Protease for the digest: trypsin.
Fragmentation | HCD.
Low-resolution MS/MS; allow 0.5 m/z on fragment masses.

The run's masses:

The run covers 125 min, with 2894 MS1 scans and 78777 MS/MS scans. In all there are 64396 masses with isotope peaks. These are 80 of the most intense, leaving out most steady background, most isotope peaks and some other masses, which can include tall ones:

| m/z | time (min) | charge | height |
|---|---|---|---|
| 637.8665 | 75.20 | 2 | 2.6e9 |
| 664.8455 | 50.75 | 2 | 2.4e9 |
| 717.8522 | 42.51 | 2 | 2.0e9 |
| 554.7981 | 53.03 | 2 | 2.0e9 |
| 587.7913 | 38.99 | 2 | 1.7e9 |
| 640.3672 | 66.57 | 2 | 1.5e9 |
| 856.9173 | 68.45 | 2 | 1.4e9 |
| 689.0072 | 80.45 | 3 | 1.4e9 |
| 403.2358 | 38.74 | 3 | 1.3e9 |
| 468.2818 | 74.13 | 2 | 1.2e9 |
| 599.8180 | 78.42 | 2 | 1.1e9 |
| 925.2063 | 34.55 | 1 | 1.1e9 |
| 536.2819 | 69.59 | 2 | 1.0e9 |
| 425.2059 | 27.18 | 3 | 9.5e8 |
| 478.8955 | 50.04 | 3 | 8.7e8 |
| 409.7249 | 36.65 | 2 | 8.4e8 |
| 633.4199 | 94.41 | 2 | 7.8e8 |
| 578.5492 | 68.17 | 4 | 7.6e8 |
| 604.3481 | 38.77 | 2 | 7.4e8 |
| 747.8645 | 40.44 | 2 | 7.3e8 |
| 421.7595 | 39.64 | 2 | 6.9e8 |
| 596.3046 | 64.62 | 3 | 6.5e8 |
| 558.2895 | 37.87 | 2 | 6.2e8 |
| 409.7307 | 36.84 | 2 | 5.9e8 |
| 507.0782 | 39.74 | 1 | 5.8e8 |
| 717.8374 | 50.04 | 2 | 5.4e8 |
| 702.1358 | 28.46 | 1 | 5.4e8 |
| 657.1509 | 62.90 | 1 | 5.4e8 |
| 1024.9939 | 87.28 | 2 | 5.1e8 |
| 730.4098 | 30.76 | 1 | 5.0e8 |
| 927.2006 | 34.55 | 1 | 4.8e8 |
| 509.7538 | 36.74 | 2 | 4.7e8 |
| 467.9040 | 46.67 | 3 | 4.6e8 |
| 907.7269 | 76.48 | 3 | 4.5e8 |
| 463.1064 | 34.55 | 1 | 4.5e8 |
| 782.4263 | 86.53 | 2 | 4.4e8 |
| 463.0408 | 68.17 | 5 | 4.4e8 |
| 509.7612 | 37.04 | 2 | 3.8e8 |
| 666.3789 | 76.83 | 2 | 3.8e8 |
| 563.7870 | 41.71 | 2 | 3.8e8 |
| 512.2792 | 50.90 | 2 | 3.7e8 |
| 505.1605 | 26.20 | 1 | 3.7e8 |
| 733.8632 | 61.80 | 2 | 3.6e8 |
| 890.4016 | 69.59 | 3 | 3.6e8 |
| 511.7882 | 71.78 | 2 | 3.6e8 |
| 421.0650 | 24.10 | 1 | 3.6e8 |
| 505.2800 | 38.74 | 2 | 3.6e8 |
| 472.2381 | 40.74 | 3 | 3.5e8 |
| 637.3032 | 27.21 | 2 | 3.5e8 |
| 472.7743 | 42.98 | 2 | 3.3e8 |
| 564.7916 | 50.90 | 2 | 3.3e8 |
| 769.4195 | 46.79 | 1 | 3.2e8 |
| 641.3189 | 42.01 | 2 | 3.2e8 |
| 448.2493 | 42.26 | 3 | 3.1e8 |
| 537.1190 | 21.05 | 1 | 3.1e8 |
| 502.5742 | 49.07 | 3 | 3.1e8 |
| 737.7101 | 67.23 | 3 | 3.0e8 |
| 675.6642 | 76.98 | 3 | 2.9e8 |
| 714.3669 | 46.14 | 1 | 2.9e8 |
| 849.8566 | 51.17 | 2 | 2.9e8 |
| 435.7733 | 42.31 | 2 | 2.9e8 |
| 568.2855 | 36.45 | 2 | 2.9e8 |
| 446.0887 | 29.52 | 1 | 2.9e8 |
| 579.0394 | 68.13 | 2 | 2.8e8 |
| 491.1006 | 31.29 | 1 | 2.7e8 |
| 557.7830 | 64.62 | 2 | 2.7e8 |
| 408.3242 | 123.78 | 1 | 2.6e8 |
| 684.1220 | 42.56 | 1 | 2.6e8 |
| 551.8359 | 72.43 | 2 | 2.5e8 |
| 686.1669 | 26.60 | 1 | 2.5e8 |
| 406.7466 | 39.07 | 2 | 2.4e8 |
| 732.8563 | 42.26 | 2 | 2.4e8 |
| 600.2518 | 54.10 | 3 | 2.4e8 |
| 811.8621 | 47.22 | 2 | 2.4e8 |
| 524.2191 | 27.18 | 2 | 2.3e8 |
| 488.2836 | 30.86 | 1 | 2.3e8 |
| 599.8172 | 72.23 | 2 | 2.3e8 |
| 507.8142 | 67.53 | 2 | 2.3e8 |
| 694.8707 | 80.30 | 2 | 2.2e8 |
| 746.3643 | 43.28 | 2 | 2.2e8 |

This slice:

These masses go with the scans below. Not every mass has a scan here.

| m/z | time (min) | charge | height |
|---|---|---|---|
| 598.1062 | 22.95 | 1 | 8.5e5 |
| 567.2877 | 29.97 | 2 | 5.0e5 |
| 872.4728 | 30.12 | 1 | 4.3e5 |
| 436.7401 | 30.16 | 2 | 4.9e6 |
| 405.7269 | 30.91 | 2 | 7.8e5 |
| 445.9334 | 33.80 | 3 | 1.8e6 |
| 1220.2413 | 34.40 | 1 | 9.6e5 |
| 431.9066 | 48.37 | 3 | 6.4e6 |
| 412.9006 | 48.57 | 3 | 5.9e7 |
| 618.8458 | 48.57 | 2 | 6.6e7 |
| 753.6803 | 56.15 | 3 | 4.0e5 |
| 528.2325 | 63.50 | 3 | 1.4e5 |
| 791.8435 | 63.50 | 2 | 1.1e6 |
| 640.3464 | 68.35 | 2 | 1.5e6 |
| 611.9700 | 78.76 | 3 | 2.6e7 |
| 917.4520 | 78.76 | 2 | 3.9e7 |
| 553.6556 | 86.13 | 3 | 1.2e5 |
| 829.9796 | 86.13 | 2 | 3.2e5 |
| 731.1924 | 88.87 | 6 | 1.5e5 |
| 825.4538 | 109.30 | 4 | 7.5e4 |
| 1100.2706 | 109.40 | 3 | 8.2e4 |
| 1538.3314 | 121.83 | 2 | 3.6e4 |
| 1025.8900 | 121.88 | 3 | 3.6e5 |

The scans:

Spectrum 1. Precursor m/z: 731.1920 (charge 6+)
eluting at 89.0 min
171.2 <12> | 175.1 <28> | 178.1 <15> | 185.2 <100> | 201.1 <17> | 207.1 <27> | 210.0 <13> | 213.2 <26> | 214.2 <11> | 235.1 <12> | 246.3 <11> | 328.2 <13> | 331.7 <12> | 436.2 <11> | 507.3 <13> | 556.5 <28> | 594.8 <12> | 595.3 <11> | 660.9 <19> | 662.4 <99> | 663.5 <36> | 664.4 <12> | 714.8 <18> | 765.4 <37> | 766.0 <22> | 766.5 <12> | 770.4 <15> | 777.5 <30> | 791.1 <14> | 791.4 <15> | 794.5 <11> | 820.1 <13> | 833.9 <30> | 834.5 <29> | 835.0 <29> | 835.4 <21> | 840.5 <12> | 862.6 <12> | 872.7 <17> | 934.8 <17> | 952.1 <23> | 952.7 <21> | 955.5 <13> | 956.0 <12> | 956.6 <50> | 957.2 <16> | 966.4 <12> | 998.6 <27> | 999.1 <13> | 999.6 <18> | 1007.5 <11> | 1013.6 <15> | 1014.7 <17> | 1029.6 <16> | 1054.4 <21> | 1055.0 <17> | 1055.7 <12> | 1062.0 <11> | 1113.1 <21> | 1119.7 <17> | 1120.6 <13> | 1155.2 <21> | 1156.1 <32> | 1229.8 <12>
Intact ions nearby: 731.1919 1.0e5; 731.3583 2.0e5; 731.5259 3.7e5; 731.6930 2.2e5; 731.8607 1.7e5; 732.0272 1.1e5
Peak annotations: a(2)+ 185.2, y(5)+ 662.4, y(12)++ 765.4, y(5)+ M+1 663.5, y(13)++ 833.9, y(6)+ 777.5, y(1)+ 175.1, y(16)++ 998.6, b(2)+ 213.2, b(26)+++ 952.1, y(19)++ 1155.2, y(24)+++ 952.7, y(18)++ 1119.7, y(17)++ 1055.0, b(10)-H2O+ or y(26)+++ 1029.6, y(8)+ 1013.6, b(3)+ 328.2, y(8)++ 507.3, y(5)++ 331.7, y(3)+ 436.2
Likeliest peptide: VLDSFSNGVQHLDDLKGTFAELSELHC(+57.02)DKLHVDPENFR
How sure: highly likely

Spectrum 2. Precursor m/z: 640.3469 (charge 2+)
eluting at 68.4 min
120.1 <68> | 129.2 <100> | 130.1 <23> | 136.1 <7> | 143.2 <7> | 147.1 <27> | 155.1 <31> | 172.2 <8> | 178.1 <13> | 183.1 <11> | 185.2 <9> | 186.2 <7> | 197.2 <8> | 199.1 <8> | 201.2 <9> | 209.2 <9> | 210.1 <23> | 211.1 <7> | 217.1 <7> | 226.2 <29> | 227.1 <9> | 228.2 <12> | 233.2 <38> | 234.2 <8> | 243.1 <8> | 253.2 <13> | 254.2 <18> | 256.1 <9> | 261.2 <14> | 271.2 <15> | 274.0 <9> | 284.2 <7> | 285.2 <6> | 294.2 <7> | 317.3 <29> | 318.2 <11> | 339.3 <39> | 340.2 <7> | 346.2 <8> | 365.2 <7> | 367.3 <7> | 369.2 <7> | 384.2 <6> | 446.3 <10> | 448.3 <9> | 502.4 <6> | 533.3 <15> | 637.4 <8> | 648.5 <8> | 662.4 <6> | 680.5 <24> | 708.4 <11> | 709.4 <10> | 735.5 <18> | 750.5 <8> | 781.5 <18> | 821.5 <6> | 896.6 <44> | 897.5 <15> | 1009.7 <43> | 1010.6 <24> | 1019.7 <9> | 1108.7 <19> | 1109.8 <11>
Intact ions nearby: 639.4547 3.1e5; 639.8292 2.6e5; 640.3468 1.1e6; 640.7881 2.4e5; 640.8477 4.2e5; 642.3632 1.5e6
Peak annotations: y(1)-H2O+ 129.2, Imm-F 120.1, y(8)+ 896.6, y(9)+ 1009.7, y(3)+ 317.3, y(1)+ 147.1, y(9)+ M+1 1010.6, y(6)+ 680.5, y(10)+ 1108.7, b(2)-NH3+ 254.2, y(7)+ 781.5, y(8)+ M+1 897.5, b(2)+ 271.2, y(5)+ 533.3, b(2)-H2O+ 253.2, y(10)+ M+1 1109.8, y(4)+ 446.3, b(1)+ 172.2, b(3)-NH3+ 367.3, y(6)-H2O+ 662.4
Likeliest peptide: (+43.01)-KVLDTFSEGLK
How sure: highly likely

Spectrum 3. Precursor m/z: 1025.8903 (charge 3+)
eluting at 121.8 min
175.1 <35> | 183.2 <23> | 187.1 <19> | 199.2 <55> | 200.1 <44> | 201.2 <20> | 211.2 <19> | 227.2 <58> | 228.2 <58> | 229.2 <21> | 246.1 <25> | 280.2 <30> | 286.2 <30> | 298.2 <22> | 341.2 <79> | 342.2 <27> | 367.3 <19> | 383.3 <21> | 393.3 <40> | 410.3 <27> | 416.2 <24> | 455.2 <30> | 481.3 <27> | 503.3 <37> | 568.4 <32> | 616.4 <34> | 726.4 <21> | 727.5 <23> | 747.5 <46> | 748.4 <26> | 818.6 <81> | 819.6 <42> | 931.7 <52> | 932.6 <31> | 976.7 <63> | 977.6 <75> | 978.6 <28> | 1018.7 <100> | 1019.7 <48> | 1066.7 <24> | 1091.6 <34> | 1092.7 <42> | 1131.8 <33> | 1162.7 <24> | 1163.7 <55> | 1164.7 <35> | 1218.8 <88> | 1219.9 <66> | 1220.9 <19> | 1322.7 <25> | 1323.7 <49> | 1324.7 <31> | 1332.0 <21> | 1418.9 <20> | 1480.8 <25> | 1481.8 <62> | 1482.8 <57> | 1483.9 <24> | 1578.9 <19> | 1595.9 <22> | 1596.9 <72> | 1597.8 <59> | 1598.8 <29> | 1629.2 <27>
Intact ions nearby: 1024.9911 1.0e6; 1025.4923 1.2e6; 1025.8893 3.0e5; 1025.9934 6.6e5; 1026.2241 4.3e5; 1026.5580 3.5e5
Peak annotations: y(10)+ 1018.7, y(12)+ 1218.8, y(8)+ 818.6, y(12)+ M+1 1219.9, y(9)+ 931.7, y(10)+ M+1 1019.7, y(7)+ 747.5, y(8)+ M+1 819.6, y(5)+ 503.3, y(1)+ 175.1, y(6)+ 616.4, y(11)+ 1131.8, y(9)+ M+1 932.6, b(3)+ or y(3)-NH3+ 286.2, b(5)-H2O+ 410.3, y(16)+ 1629.2, y(7)+ M+1 748.4, b(11)+ 1066.7, y(13)+ 1332.0, y(14)+ 1418.9
Likeliest peptide: TLAAAAPDQNIFFSPLSISLSLAMLSLGAR
How sure: almost certain

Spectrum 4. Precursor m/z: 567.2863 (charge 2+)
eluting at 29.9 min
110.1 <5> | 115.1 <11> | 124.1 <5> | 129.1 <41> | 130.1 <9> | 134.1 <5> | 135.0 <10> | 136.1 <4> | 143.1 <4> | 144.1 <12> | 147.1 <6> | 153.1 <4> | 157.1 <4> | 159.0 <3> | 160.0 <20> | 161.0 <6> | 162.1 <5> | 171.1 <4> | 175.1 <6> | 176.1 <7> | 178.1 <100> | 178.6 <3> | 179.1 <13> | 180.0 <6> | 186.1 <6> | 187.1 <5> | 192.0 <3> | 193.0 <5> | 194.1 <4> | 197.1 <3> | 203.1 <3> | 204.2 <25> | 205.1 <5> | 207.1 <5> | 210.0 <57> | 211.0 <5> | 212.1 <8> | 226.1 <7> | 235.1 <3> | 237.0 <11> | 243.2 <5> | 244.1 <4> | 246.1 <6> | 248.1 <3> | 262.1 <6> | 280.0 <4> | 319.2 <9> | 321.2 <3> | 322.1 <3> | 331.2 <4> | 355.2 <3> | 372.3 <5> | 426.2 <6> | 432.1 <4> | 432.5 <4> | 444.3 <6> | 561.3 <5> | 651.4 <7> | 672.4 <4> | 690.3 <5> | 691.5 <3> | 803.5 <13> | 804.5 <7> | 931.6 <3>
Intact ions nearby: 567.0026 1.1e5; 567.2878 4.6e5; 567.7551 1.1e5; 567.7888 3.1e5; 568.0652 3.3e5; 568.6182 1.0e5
Peak annotations: y(1)-H2O+ 129.1, y(2)+ 204.2, y(7)+ 803.5, y(3)+ 319.2, y(7)+ M+1 804.5, b(4)+ 444.3, b(4)-H2O+ 426.2, y(1)+ 147.1, a(2)+ 175.1, y(6)+ 690.3, y(5)+ 561.3, b(3)+ 331.2, b(2)+ 203.1, y(6)+ M+1 691.5
Likeliest peptide: SDKLEELDGK
How sure: highly likely

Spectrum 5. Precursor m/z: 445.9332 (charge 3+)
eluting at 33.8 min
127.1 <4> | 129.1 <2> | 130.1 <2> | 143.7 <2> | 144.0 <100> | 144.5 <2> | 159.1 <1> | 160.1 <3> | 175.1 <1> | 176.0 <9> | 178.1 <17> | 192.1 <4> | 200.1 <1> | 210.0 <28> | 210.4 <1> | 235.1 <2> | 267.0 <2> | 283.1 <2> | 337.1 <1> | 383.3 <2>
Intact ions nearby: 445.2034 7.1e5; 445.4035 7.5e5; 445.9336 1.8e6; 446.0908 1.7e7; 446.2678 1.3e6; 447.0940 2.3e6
Peak annotations: none
Likeliest peptide: LGSAALAAPVGRPR
How sure: about even

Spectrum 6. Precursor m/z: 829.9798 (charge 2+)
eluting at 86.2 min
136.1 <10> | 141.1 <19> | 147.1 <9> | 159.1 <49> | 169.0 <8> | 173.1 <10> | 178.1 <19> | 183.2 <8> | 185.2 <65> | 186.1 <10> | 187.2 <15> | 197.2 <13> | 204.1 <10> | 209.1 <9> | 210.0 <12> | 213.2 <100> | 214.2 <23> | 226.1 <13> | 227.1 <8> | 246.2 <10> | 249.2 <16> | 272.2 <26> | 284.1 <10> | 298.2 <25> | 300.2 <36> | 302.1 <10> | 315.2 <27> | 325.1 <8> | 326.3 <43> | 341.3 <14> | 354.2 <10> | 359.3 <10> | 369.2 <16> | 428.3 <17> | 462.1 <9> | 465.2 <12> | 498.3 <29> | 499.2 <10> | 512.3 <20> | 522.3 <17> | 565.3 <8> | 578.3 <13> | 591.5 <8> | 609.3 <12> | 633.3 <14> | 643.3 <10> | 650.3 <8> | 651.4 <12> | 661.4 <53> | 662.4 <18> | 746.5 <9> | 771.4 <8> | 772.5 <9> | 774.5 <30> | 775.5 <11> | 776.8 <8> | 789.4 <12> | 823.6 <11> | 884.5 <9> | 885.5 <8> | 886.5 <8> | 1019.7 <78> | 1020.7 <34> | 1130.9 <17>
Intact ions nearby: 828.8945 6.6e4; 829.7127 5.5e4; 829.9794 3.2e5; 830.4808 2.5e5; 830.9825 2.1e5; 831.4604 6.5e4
Peak annotations: b(2)+ 213.2, y(9)+ 1019.7, a(2)+ 185.2, Imm-W 159.1, b(3)+ 326.3, y(9)+ M+1 1020.7, b(4)+ 512.3, y(4)+ 522.3, y(3)-H2O+ 341.3, y(5)-H2O+ 633.3, y(5)+ 651.4, y(7)+ 823.6, Imm-Y 136.1, y(2)+ 246.2, y(3)+ 359.3, y(1)+ 147.1
Likeliest peptide: IVLWQPVTAEYIVK
How sure: almost certain

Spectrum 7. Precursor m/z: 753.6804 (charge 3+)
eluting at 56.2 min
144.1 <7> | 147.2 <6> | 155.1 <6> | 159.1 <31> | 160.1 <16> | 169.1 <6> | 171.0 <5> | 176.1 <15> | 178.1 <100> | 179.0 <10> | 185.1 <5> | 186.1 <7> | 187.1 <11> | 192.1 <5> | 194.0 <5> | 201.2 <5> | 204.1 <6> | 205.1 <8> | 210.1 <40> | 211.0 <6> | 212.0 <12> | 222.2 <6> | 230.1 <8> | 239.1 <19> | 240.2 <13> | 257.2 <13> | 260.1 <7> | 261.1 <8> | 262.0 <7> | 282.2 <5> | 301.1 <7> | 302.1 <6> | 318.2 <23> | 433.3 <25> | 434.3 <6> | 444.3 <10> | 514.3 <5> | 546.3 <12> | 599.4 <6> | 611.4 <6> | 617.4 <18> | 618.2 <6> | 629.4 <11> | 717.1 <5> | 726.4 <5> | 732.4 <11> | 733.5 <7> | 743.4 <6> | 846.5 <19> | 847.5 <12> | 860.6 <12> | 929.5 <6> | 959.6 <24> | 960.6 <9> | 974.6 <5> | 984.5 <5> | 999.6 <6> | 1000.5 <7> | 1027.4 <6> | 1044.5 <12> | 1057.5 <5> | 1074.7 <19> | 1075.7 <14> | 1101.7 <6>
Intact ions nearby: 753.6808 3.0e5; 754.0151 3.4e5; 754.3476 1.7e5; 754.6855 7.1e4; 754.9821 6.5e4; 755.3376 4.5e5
Peak annotations: b(3)++ 178.1, Imm-W 159.1, y(5)+ 433.3, y(10)+ 959.6, y(4)+ 318.2, y(11)+ 1074.7, b(2)-H2O+ 239.1, y(9)+ 846.5, y(7)+ 617.4, y(11)+ M+1 1075.7, b(2)+ 257.2, y(6)+ 546.3, y(9)+ M+1 847.5, y(8)+ 732.4, y(10)+ M+1 960.6, y(3)+ 261.1, y(8)+ M+1 733.5, b(10)+ 999.6, y(1)+ 147.2, y(7)+ M+1 618.2, y(5)+ M+1 434.3, y(2)+ 204.1
Likeliest peptide: KQPGTSGNDNWDLNDALDGGGK
How sure: almost certain

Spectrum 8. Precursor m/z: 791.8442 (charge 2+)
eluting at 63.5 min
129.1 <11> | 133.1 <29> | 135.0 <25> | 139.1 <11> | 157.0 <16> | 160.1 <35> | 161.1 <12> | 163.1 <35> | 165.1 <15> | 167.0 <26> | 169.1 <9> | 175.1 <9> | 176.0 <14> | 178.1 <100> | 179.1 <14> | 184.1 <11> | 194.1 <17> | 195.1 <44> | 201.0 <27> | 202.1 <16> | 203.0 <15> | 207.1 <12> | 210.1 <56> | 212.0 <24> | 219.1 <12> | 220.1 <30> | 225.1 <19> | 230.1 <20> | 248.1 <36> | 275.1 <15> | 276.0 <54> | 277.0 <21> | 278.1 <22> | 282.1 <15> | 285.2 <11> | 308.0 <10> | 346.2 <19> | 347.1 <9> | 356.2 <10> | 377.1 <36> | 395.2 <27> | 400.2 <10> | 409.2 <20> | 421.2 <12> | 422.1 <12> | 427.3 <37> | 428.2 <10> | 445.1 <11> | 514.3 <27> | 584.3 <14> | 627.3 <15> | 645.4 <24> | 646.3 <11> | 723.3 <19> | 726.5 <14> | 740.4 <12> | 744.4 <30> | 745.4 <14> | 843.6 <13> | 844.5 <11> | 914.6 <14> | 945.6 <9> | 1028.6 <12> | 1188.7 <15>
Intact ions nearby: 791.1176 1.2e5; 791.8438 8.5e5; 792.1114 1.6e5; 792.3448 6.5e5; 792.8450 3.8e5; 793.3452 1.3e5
Peak annotations: y(4)+ 427.3, b(3)-H2O+ 377.1, b(2)+ 248.1, y(7)+ 744.4, a(2)+ 220.1, a(1)+ 133.1, y(5)+ 514.3, b(3)+ 395.2, y(6)+ 645.4, y(4)-H2O+ 409.2, b(2)-H2O+ 230.1, b(6)-NH3+ 723.3, y(6)-H2O+ 627.3, y(11)+ 1188.7, y(7)+ M+1 745.4, y(9)+ 914.6, y(8)+ 843.6, y(10)+ 1028.6, b(6)+ 740.4, y(6)+ M+1 646.3, y(4)+ M+1 428.2
Likeliest peptide: C(+57.02)SFC(+57.02)NAVVMSHGTL
How sure: almost certain

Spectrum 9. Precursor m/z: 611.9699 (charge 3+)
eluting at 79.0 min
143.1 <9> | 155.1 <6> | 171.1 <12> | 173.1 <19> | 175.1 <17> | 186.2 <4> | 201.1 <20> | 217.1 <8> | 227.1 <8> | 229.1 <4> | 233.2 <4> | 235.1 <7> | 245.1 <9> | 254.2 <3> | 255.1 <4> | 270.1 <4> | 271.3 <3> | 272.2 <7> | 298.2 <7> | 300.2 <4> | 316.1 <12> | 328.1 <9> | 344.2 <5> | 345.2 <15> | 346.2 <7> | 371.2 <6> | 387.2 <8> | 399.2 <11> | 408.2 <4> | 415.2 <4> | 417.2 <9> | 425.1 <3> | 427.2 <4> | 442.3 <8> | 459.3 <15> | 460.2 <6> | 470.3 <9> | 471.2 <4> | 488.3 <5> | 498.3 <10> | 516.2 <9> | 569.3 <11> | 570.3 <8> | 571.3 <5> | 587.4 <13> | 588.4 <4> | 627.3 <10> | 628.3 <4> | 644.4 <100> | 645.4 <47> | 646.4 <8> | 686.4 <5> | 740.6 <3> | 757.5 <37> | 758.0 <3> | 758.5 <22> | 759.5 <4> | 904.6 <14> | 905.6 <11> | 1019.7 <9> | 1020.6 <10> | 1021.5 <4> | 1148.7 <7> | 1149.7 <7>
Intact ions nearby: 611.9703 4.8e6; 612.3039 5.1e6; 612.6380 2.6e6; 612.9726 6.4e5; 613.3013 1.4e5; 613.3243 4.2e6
Peak annotations: y(6)+ 644.4, y(6)+ M+1 645.4, y(7)+ 757.5, b(2)+ 201.1, a(2)+ or y(3)++ 173.1, y(1)+ 175.1, y(4)+ 459.3, y(3)+ 345.2, y(8)+ 904.6, y(5)+ 587.4, b(3)+ 316.1, b(6)-H2O+ or y(5)-H2O+ 569.3, b(4)-H2O+ 399.2, b(5)-H2O+ 498.3, y(6)-NH3+ 627.3, y(9)+ 1019.7, b(5)+ 516.2, b(4)+ 417.2, y(4)-NH3+ 442.3, b(3)-H2O+ 298.2, y(10)+ 1148.7, y(4)+ M+1 460.2, b(7)+ 686.4, a(5)+ 488.3, y(6)-NH3+ M+1 628.3, b(8)++ 408.2, y(5)+ M+1 588.4
Likeliest peptide: AEDTVAVEDFLGQNGLR
How sure: almost certain

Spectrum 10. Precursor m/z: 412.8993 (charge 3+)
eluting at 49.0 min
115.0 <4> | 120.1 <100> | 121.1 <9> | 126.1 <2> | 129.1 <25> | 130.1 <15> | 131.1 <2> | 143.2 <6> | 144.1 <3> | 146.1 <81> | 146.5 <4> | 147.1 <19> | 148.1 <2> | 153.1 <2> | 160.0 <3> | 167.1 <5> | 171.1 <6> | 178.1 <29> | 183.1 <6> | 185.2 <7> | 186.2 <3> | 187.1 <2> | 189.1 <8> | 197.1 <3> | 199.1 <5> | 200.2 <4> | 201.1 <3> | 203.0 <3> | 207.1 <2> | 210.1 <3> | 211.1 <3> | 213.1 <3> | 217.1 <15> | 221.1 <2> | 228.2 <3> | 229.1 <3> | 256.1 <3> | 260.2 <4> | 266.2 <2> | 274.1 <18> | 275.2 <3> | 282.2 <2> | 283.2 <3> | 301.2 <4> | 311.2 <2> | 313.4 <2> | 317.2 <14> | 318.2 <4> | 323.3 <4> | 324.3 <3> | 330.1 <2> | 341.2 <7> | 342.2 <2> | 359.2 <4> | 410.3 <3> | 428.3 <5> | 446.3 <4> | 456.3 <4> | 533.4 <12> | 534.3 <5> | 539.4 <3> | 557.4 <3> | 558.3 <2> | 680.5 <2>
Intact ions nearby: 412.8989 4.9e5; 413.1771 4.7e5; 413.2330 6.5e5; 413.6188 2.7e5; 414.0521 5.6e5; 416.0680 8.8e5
Against scan 2, this peptide measures about 43.00 Da lighter. Recurring here: scan 2's y(1)+, y(3)+, y(4)+, y(5)+ and y(6)+. Moved by the same mass: scan 2's b(2)+ to 228.2.
Peak annotations: Imm-F 120.1, y(1)-H2O+ 129.1, y(1)+ 147.1, y(3)+ 317.2, y(5)+ 533.4, b(3)+ 341.2, y(5)+ M+1 534.3, y(4)+ 446.3, y(2)+ 260.2, b(3)-H2O+ 323.3, b(4)+ 456.3, b(2)-NH3+ 211.1, b(2)+ 228.2, b(5)+ 557.4, y(6)+ 680.5
Likeliest peptide: KVLDTFSEGLK
How sure: almost certain

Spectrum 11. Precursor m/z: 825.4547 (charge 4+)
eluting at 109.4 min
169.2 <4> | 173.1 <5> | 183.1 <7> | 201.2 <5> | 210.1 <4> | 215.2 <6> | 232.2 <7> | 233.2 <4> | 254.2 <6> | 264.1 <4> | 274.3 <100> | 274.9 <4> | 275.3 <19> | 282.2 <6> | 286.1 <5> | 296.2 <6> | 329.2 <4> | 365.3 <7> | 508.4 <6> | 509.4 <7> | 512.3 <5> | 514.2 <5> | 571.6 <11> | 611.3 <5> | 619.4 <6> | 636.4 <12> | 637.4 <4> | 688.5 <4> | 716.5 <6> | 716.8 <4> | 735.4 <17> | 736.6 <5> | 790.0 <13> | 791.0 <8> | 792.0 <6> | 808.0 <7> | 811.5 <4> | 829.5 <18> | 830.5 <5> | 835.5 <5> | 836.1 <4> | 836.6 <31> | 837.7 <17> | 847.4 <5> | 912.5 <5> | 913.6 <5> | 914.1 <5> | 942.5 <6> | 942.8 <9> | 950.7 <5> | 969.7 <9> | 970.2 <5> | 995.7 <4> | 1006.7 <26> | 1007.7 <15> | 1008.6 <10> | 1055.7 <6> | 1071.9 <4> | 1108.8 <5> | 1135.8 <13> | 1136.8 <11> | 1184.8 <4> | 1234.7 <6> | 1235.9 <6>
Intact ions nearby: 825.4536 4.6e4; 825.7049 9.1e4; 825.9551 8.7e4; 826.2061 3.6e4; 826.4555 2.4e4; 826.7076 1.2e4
Peak annotations: y(7)+ 836.6, y(9)+ 1006.7, b(8)+ 829.5, y(6)+ 735.4, y(7)+ M+1 837.7, y(9)+ M+1 1007.7, y(10)+ 1135.8, y(5)+ 636.4, y(10)+ M+1 1136.8, a(2)+ 183.1, y(2)+ 232.2, y(4)+ 508.4, b(10)+ 1055.7, y(11)+ 1234.7, b(7)+ 716.5, b(3)+ 282.2, y(6)+ M+1 736.6, b(15)++ 835.5, b(8)+ M+1 830.5, b(17)++ 912.5, b(8)-H2O+ 811.5, y(5)+ M+1 637.4, b(11)+ 1184.8, a(7)+ 688.5
Likeliest peptide: LPAFGETLLLELEKDPGLQVEGLTVQYLGR
How sure: almost certain

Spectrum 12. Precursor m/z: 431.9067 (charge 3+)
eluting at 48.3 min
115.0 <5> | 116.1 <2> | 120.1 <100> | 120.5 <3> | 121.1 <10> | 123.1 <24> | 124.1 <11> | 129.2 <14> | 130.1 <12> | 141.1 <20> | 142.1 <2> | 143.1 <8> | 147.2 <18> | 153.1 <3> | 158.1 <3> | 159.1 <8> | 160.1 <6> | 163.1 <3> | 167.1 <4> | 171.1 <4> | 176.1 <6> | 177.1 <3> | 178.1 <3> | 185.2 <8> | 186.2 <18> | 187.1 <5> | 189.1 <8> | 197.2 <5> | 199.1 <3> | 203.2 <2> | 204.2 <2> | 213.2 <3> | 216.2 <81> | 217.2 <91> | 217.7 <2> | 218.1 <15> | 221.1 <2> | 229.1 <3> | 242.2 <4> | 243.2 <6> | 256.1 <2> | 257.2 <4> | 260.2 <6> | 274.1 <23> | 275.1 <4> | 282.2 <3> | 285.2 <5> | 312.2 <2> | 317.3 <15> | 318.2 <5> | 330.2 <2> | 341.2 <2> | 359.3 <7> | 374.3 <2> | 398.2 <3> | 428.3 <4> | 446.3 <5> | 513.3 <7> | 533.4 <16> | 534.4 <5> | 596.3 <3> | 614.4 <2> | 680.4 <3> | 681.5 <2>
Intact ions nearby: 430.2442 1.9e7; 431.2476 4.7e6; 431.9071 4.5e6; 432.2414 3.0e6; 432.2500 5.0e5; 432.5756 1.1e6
Relative to scan 10, this peptide measures about 57.02 Da heavier. Recurring here: that scan's y(1)+, y(2)+, y(3)+, y(4)+, y(5)+ and y(6)+. Moved by the same mass: scan 10's b(2)+ to 285.2, b(3)+ to 398.2, b(4)+ to 513.3, b(5)+ to 614.4.
Peak annotations: Imm-F 120.1, y(1)+ 147.2, b(1)+ 186.2, y(5)+ 533.4, y(3)+ 317.3, y(1)-H2O+ 129.2, y(3)++ 159.1, b(4)+ 513.3, y(2)+ 260.2, y(4)+ 446.3, b(2)+ 285.2, y(5)+ M+1 534.4, y(4)-H2O+ 428.3, y(6)+ 680.4, b(3)+ 398.2, b(5)+ 614.4
Likeliest peptide: (+57.02)-KVLDTFSEGLK
How sure: more likely than not
Next best: K(+57.02)VLDTFSEGLK [less likely]
These differ only in where the modification sits.

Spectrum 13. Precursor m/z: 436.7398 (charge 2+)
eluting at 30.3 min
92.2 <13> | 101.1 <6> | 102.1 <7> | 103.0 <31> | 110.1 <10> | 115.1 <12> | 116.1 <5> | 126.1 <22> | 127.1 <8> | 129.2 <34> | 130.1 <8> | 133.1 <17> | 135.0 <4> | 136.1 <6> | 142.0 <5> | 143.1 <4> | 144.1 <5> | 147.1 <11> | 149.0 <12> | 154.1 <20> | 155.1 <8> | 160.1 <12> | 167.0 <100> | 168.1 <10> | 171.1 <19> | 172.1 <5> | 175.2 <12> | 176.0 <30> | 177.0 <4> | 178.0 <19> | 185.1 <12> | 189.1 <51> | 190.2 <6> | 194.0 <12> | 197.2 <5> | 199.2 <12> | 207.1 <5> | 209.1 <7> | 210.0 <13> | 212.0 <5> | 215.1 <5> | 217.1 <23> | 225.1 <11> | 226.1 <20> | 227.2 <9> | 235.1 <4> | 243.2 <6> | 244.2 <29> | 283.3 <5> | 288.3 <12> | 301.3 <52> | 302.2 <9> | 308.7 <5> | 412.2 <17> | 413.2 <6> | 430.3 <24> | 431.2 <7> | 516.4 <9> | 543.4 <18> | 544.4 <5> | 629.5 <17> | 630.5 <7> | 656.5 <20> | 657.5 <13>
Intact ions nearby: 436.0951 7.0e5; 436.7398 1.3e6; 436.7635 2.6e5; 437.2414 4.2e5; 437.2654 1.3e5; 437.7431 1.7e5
Peak annotations: y(3)+ 301.3, a(2)+ 189.1, y(1)-H2O+ 129.2, y(2)+ 244.2, y(4)+ 430.3, b(2)+ 217.1, y(6)+ 656.5, y(5)+ 543.4, b(6)+ 629.5, b(2)-H2O+ 199.2, y(1)+ 147.1, b(6)+ M+1 630.5, y(4)+ M+1 431.2, y(3)-H2O+ 283.3
Likeliest peptide: SEIIEGPK
How sure: almost certain

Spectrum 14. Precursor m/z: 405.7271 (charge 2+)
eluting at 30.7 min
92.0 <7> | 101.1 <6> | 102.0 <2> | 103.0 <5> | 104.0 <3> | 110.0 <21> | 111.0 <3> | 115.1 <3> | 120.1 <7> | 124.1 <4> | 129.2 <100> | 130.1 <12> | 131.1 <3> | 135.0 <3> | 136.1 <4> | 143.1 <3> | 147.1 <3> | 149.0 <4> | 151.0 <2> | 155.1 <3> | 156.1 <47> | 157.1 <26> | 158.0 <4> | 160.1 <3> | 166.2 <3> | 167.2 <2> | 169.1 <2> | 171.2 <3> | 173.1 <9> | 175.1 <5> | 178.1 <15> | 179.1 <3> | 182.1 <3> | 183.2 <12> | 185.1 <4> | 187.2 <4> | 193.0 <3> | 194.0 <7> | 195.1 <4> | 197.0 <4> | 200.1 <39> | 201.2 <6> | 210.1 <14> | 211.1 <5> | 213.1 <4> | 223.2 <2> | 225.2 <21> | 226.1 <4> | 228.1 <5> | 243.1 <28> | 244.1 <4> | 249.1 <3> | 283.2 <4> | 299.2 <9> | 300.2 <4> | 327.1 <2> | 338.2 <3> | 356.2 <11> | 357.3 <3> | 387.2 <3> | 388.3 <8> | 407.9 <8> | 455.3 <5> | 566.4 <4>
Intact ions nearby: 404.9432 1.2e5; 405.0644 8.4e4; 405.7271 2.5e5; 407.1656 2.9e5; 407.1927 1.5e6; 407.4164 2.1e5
Peak annotations: a(2)+ 129.2, y(1)+ 156.1, a(3)+ 200.1, y(2)+ 243.1, b(2)+ 157.1, y(2)-H2O+ 225.2, Imm-H 110.0, b(3)-H2O+ 210.1, y(3)+ or b(4)+ 356.2, y(5)-NH3+ 566.4
Likeliest peptide: GVAQVISH
How sure: almost certain

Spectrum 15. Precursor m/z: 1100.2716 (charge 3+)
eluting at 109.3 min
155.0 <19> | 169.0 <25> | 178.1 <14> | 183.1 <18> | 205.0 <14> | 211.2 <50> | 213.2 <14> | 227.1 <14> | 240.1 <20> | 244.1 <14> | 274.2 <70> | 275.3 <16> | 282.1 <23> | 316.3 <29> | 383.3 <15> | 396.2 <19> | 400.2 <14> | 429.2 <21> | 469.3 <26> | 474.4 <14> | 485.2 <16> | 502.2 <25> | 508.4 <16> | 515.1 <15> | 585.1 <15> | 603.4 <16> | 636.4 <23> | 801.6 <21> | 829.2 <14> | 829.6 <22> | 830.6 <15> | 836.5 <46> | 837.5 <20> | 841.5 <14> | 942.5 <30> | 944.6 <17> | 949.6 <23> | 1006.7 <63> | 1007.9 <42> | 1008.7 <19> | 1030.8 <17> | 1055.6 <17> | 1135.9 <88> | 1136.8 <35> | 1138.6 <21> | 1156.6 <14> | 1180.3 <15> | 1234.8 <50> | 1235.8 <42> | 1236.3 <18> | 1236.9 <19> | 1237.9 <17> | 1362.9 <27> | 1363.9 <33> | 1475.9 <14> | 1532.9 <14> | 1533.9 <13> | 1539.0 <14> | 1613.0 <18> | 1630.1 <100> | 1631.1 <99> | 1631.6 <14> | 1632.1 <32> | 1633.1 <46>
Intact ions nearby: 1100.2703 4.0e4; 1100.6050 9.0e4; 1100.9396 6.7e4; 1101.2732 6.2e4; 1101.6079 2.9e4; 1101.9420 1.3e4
Same neutral mass as scan 11, at another charge and at about the same time. The peaks in common include that scan's b(8)+, b(10)+, y(4)+, y(5)+, y(7)+, y(9)+, y(10)+ and y(11)+.
Peak annotations: y(15)+ 1630.1, y(15)+ M+1 1631.1, y(10)+ 1135.9, y(9)+ 1006.7, b(2)+ 211.2, y(11)+ 1234.8, y(7)+ 836.5, y(9)+ M+1 1007.9, y(10)+ M+1 1136.8, b(9)+ 942.5, y(12)+ 1362.9, y(5)+ 636.4, y(8)+ 949.6, b(3)+ 282.1, b(8)+ 829.6, b(4)+ 429.2, a(8)+ 801.6, y(7)+ M+1 837.5, a(2)+ 183.1, b(10)+ 1055.6, y(4)+ 508.4, b(8)+ M+1 830.6, y(13)+ 1475.9, y(14)+ 1532.9, y(14)+ M+1 1533.9
Likeliest peptide: LPAFGETLLLELEKDPGLQVEGLTVQYLGR
How sure: almost certain

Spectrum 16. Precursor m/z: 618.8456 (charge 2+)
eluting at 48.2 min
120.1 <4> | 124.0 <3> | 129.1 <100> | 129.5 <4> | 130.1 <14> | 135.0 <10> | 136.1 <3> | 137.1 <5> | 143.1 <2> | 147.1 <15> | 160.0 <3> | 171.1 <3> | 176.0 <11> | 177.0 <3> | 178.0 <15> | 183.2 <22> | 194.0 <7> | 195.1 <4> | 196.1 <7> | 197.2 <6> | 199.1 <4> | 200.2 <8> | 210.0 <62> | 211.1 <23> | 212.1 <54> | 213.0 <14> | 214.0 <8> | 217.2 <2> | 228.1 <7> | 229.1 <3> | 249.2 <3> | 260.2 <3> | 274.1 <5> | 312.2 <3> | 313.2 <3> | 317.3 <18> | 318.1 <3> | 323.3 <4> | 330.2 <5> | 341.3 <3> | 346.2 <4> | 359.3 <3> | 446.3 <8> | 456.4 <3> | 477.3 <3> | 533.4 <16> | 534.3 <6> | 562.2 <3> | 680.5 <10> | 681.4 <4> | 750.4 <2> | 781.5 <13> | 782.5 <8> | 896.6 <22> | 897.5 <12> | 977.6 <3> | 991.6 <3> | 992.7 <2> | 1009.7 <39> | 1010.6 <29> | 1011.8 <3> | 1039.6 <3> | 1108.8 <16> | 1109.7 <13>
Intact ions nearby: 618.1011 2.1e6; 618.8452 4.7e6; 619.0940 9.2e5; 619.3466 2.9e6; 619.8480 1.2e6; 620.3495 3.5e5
Same neutral mass as scan 10, in a different charge state. The peaks in common include scan 10's b(4)+, y(1)+, y(2)+, y(3)+, y(4)+, y(5)+ and y(6)+.
Peak annotations: y(1)-H2O+ 129.1, y(9)+ 1009.7, y(9)+ M+1 1010.6, y(8)+ 896.6, y(3)+ 317.3, y(10)+ 1108.8, y(5)+ 533.4, y(1)+ 147.1, y(7)+ 781.5, y(10)+ M+1 1109.7, y(8)+ M+1 897.5, y(6)+ 680.5, a(2)+ 200.2, y(4)+ 446.3, y(7)+ M+1 782.5, y(5)+ M+1 534.3, b(3)-H2O+ 323.3, Imm-F 120.1, y(6)+ M+1 681.4, y(9)-H2O+ 991.6, y(2)+ 260.2, b(4)+ 456.4, b(9)+ 977.6, y(9)-H2O+ M+1 992.7
Likeliest peptide: KVLDTFSEGLK
How sure: almost certain

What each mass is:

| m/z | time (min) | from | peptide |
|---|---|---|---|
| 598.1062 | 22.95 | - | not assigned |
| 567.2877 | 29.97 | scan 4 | SDKLEELDGK |
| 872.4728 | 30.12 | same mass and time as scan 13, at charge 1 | SEIIEGPK |
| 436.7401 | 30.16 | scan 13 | SEIIEGPK |
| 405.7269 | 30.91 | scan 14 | GVAQVISH |
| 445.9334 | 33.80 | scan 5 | LGSAALAAPVGRPR (uncertain) |
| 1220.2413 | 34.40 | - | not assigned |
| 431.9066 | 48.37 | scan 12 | (+57.02)-KVLDTFSEGLK (site uncertain) |
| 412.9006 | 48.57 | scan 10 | KVLDTFSEGLK |
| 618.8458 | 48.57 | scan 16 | KVLDTFSEGLK |
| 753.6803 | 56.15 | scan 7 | KQPGTSGNDNWDLNDALDGGGK |
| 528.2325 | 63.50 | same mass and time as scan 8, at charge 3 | C(+57.02)SFC(+57.02)NAVVMSHGTL |
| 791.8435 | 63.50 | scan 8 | C(+57.02)SFC(+57.02)NAVVMSHGTL |
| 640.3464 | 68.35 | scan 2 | (+43.01)-KVLDTFSEGLK |
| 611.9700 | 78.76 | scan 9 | AEDTVAVEDFLGQNGLR |
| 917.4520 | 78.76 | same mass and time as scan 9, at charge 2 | AEDTVAVEDFLGQNGLR |
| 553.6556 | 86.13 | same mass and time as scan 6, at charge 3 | IVLWQPVTAEYIVK |
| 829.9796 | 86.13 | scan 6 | IVLWQPVTAEYIVK |
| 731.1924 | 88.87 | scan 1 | VLDSFSNGVQHLDDLKGTFAELSELHC(+57.02)DKLHVDPENFR |
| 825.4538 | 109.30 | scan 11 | LPAFGETLLLELEKDPGLQVEGLTVQYLGR |
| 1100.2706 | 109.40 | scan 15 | LPAFGETLLLELEKDPGLQVEGLTVQYLGR |
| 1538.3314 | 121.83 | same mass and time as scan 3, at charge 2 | TLAAAAPDQNIFFSPLSISLSLAMLSLGAR |
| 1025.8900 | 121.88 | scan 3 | TLAAAAPDQNIFFSPLSISLSLAMLSLGAR |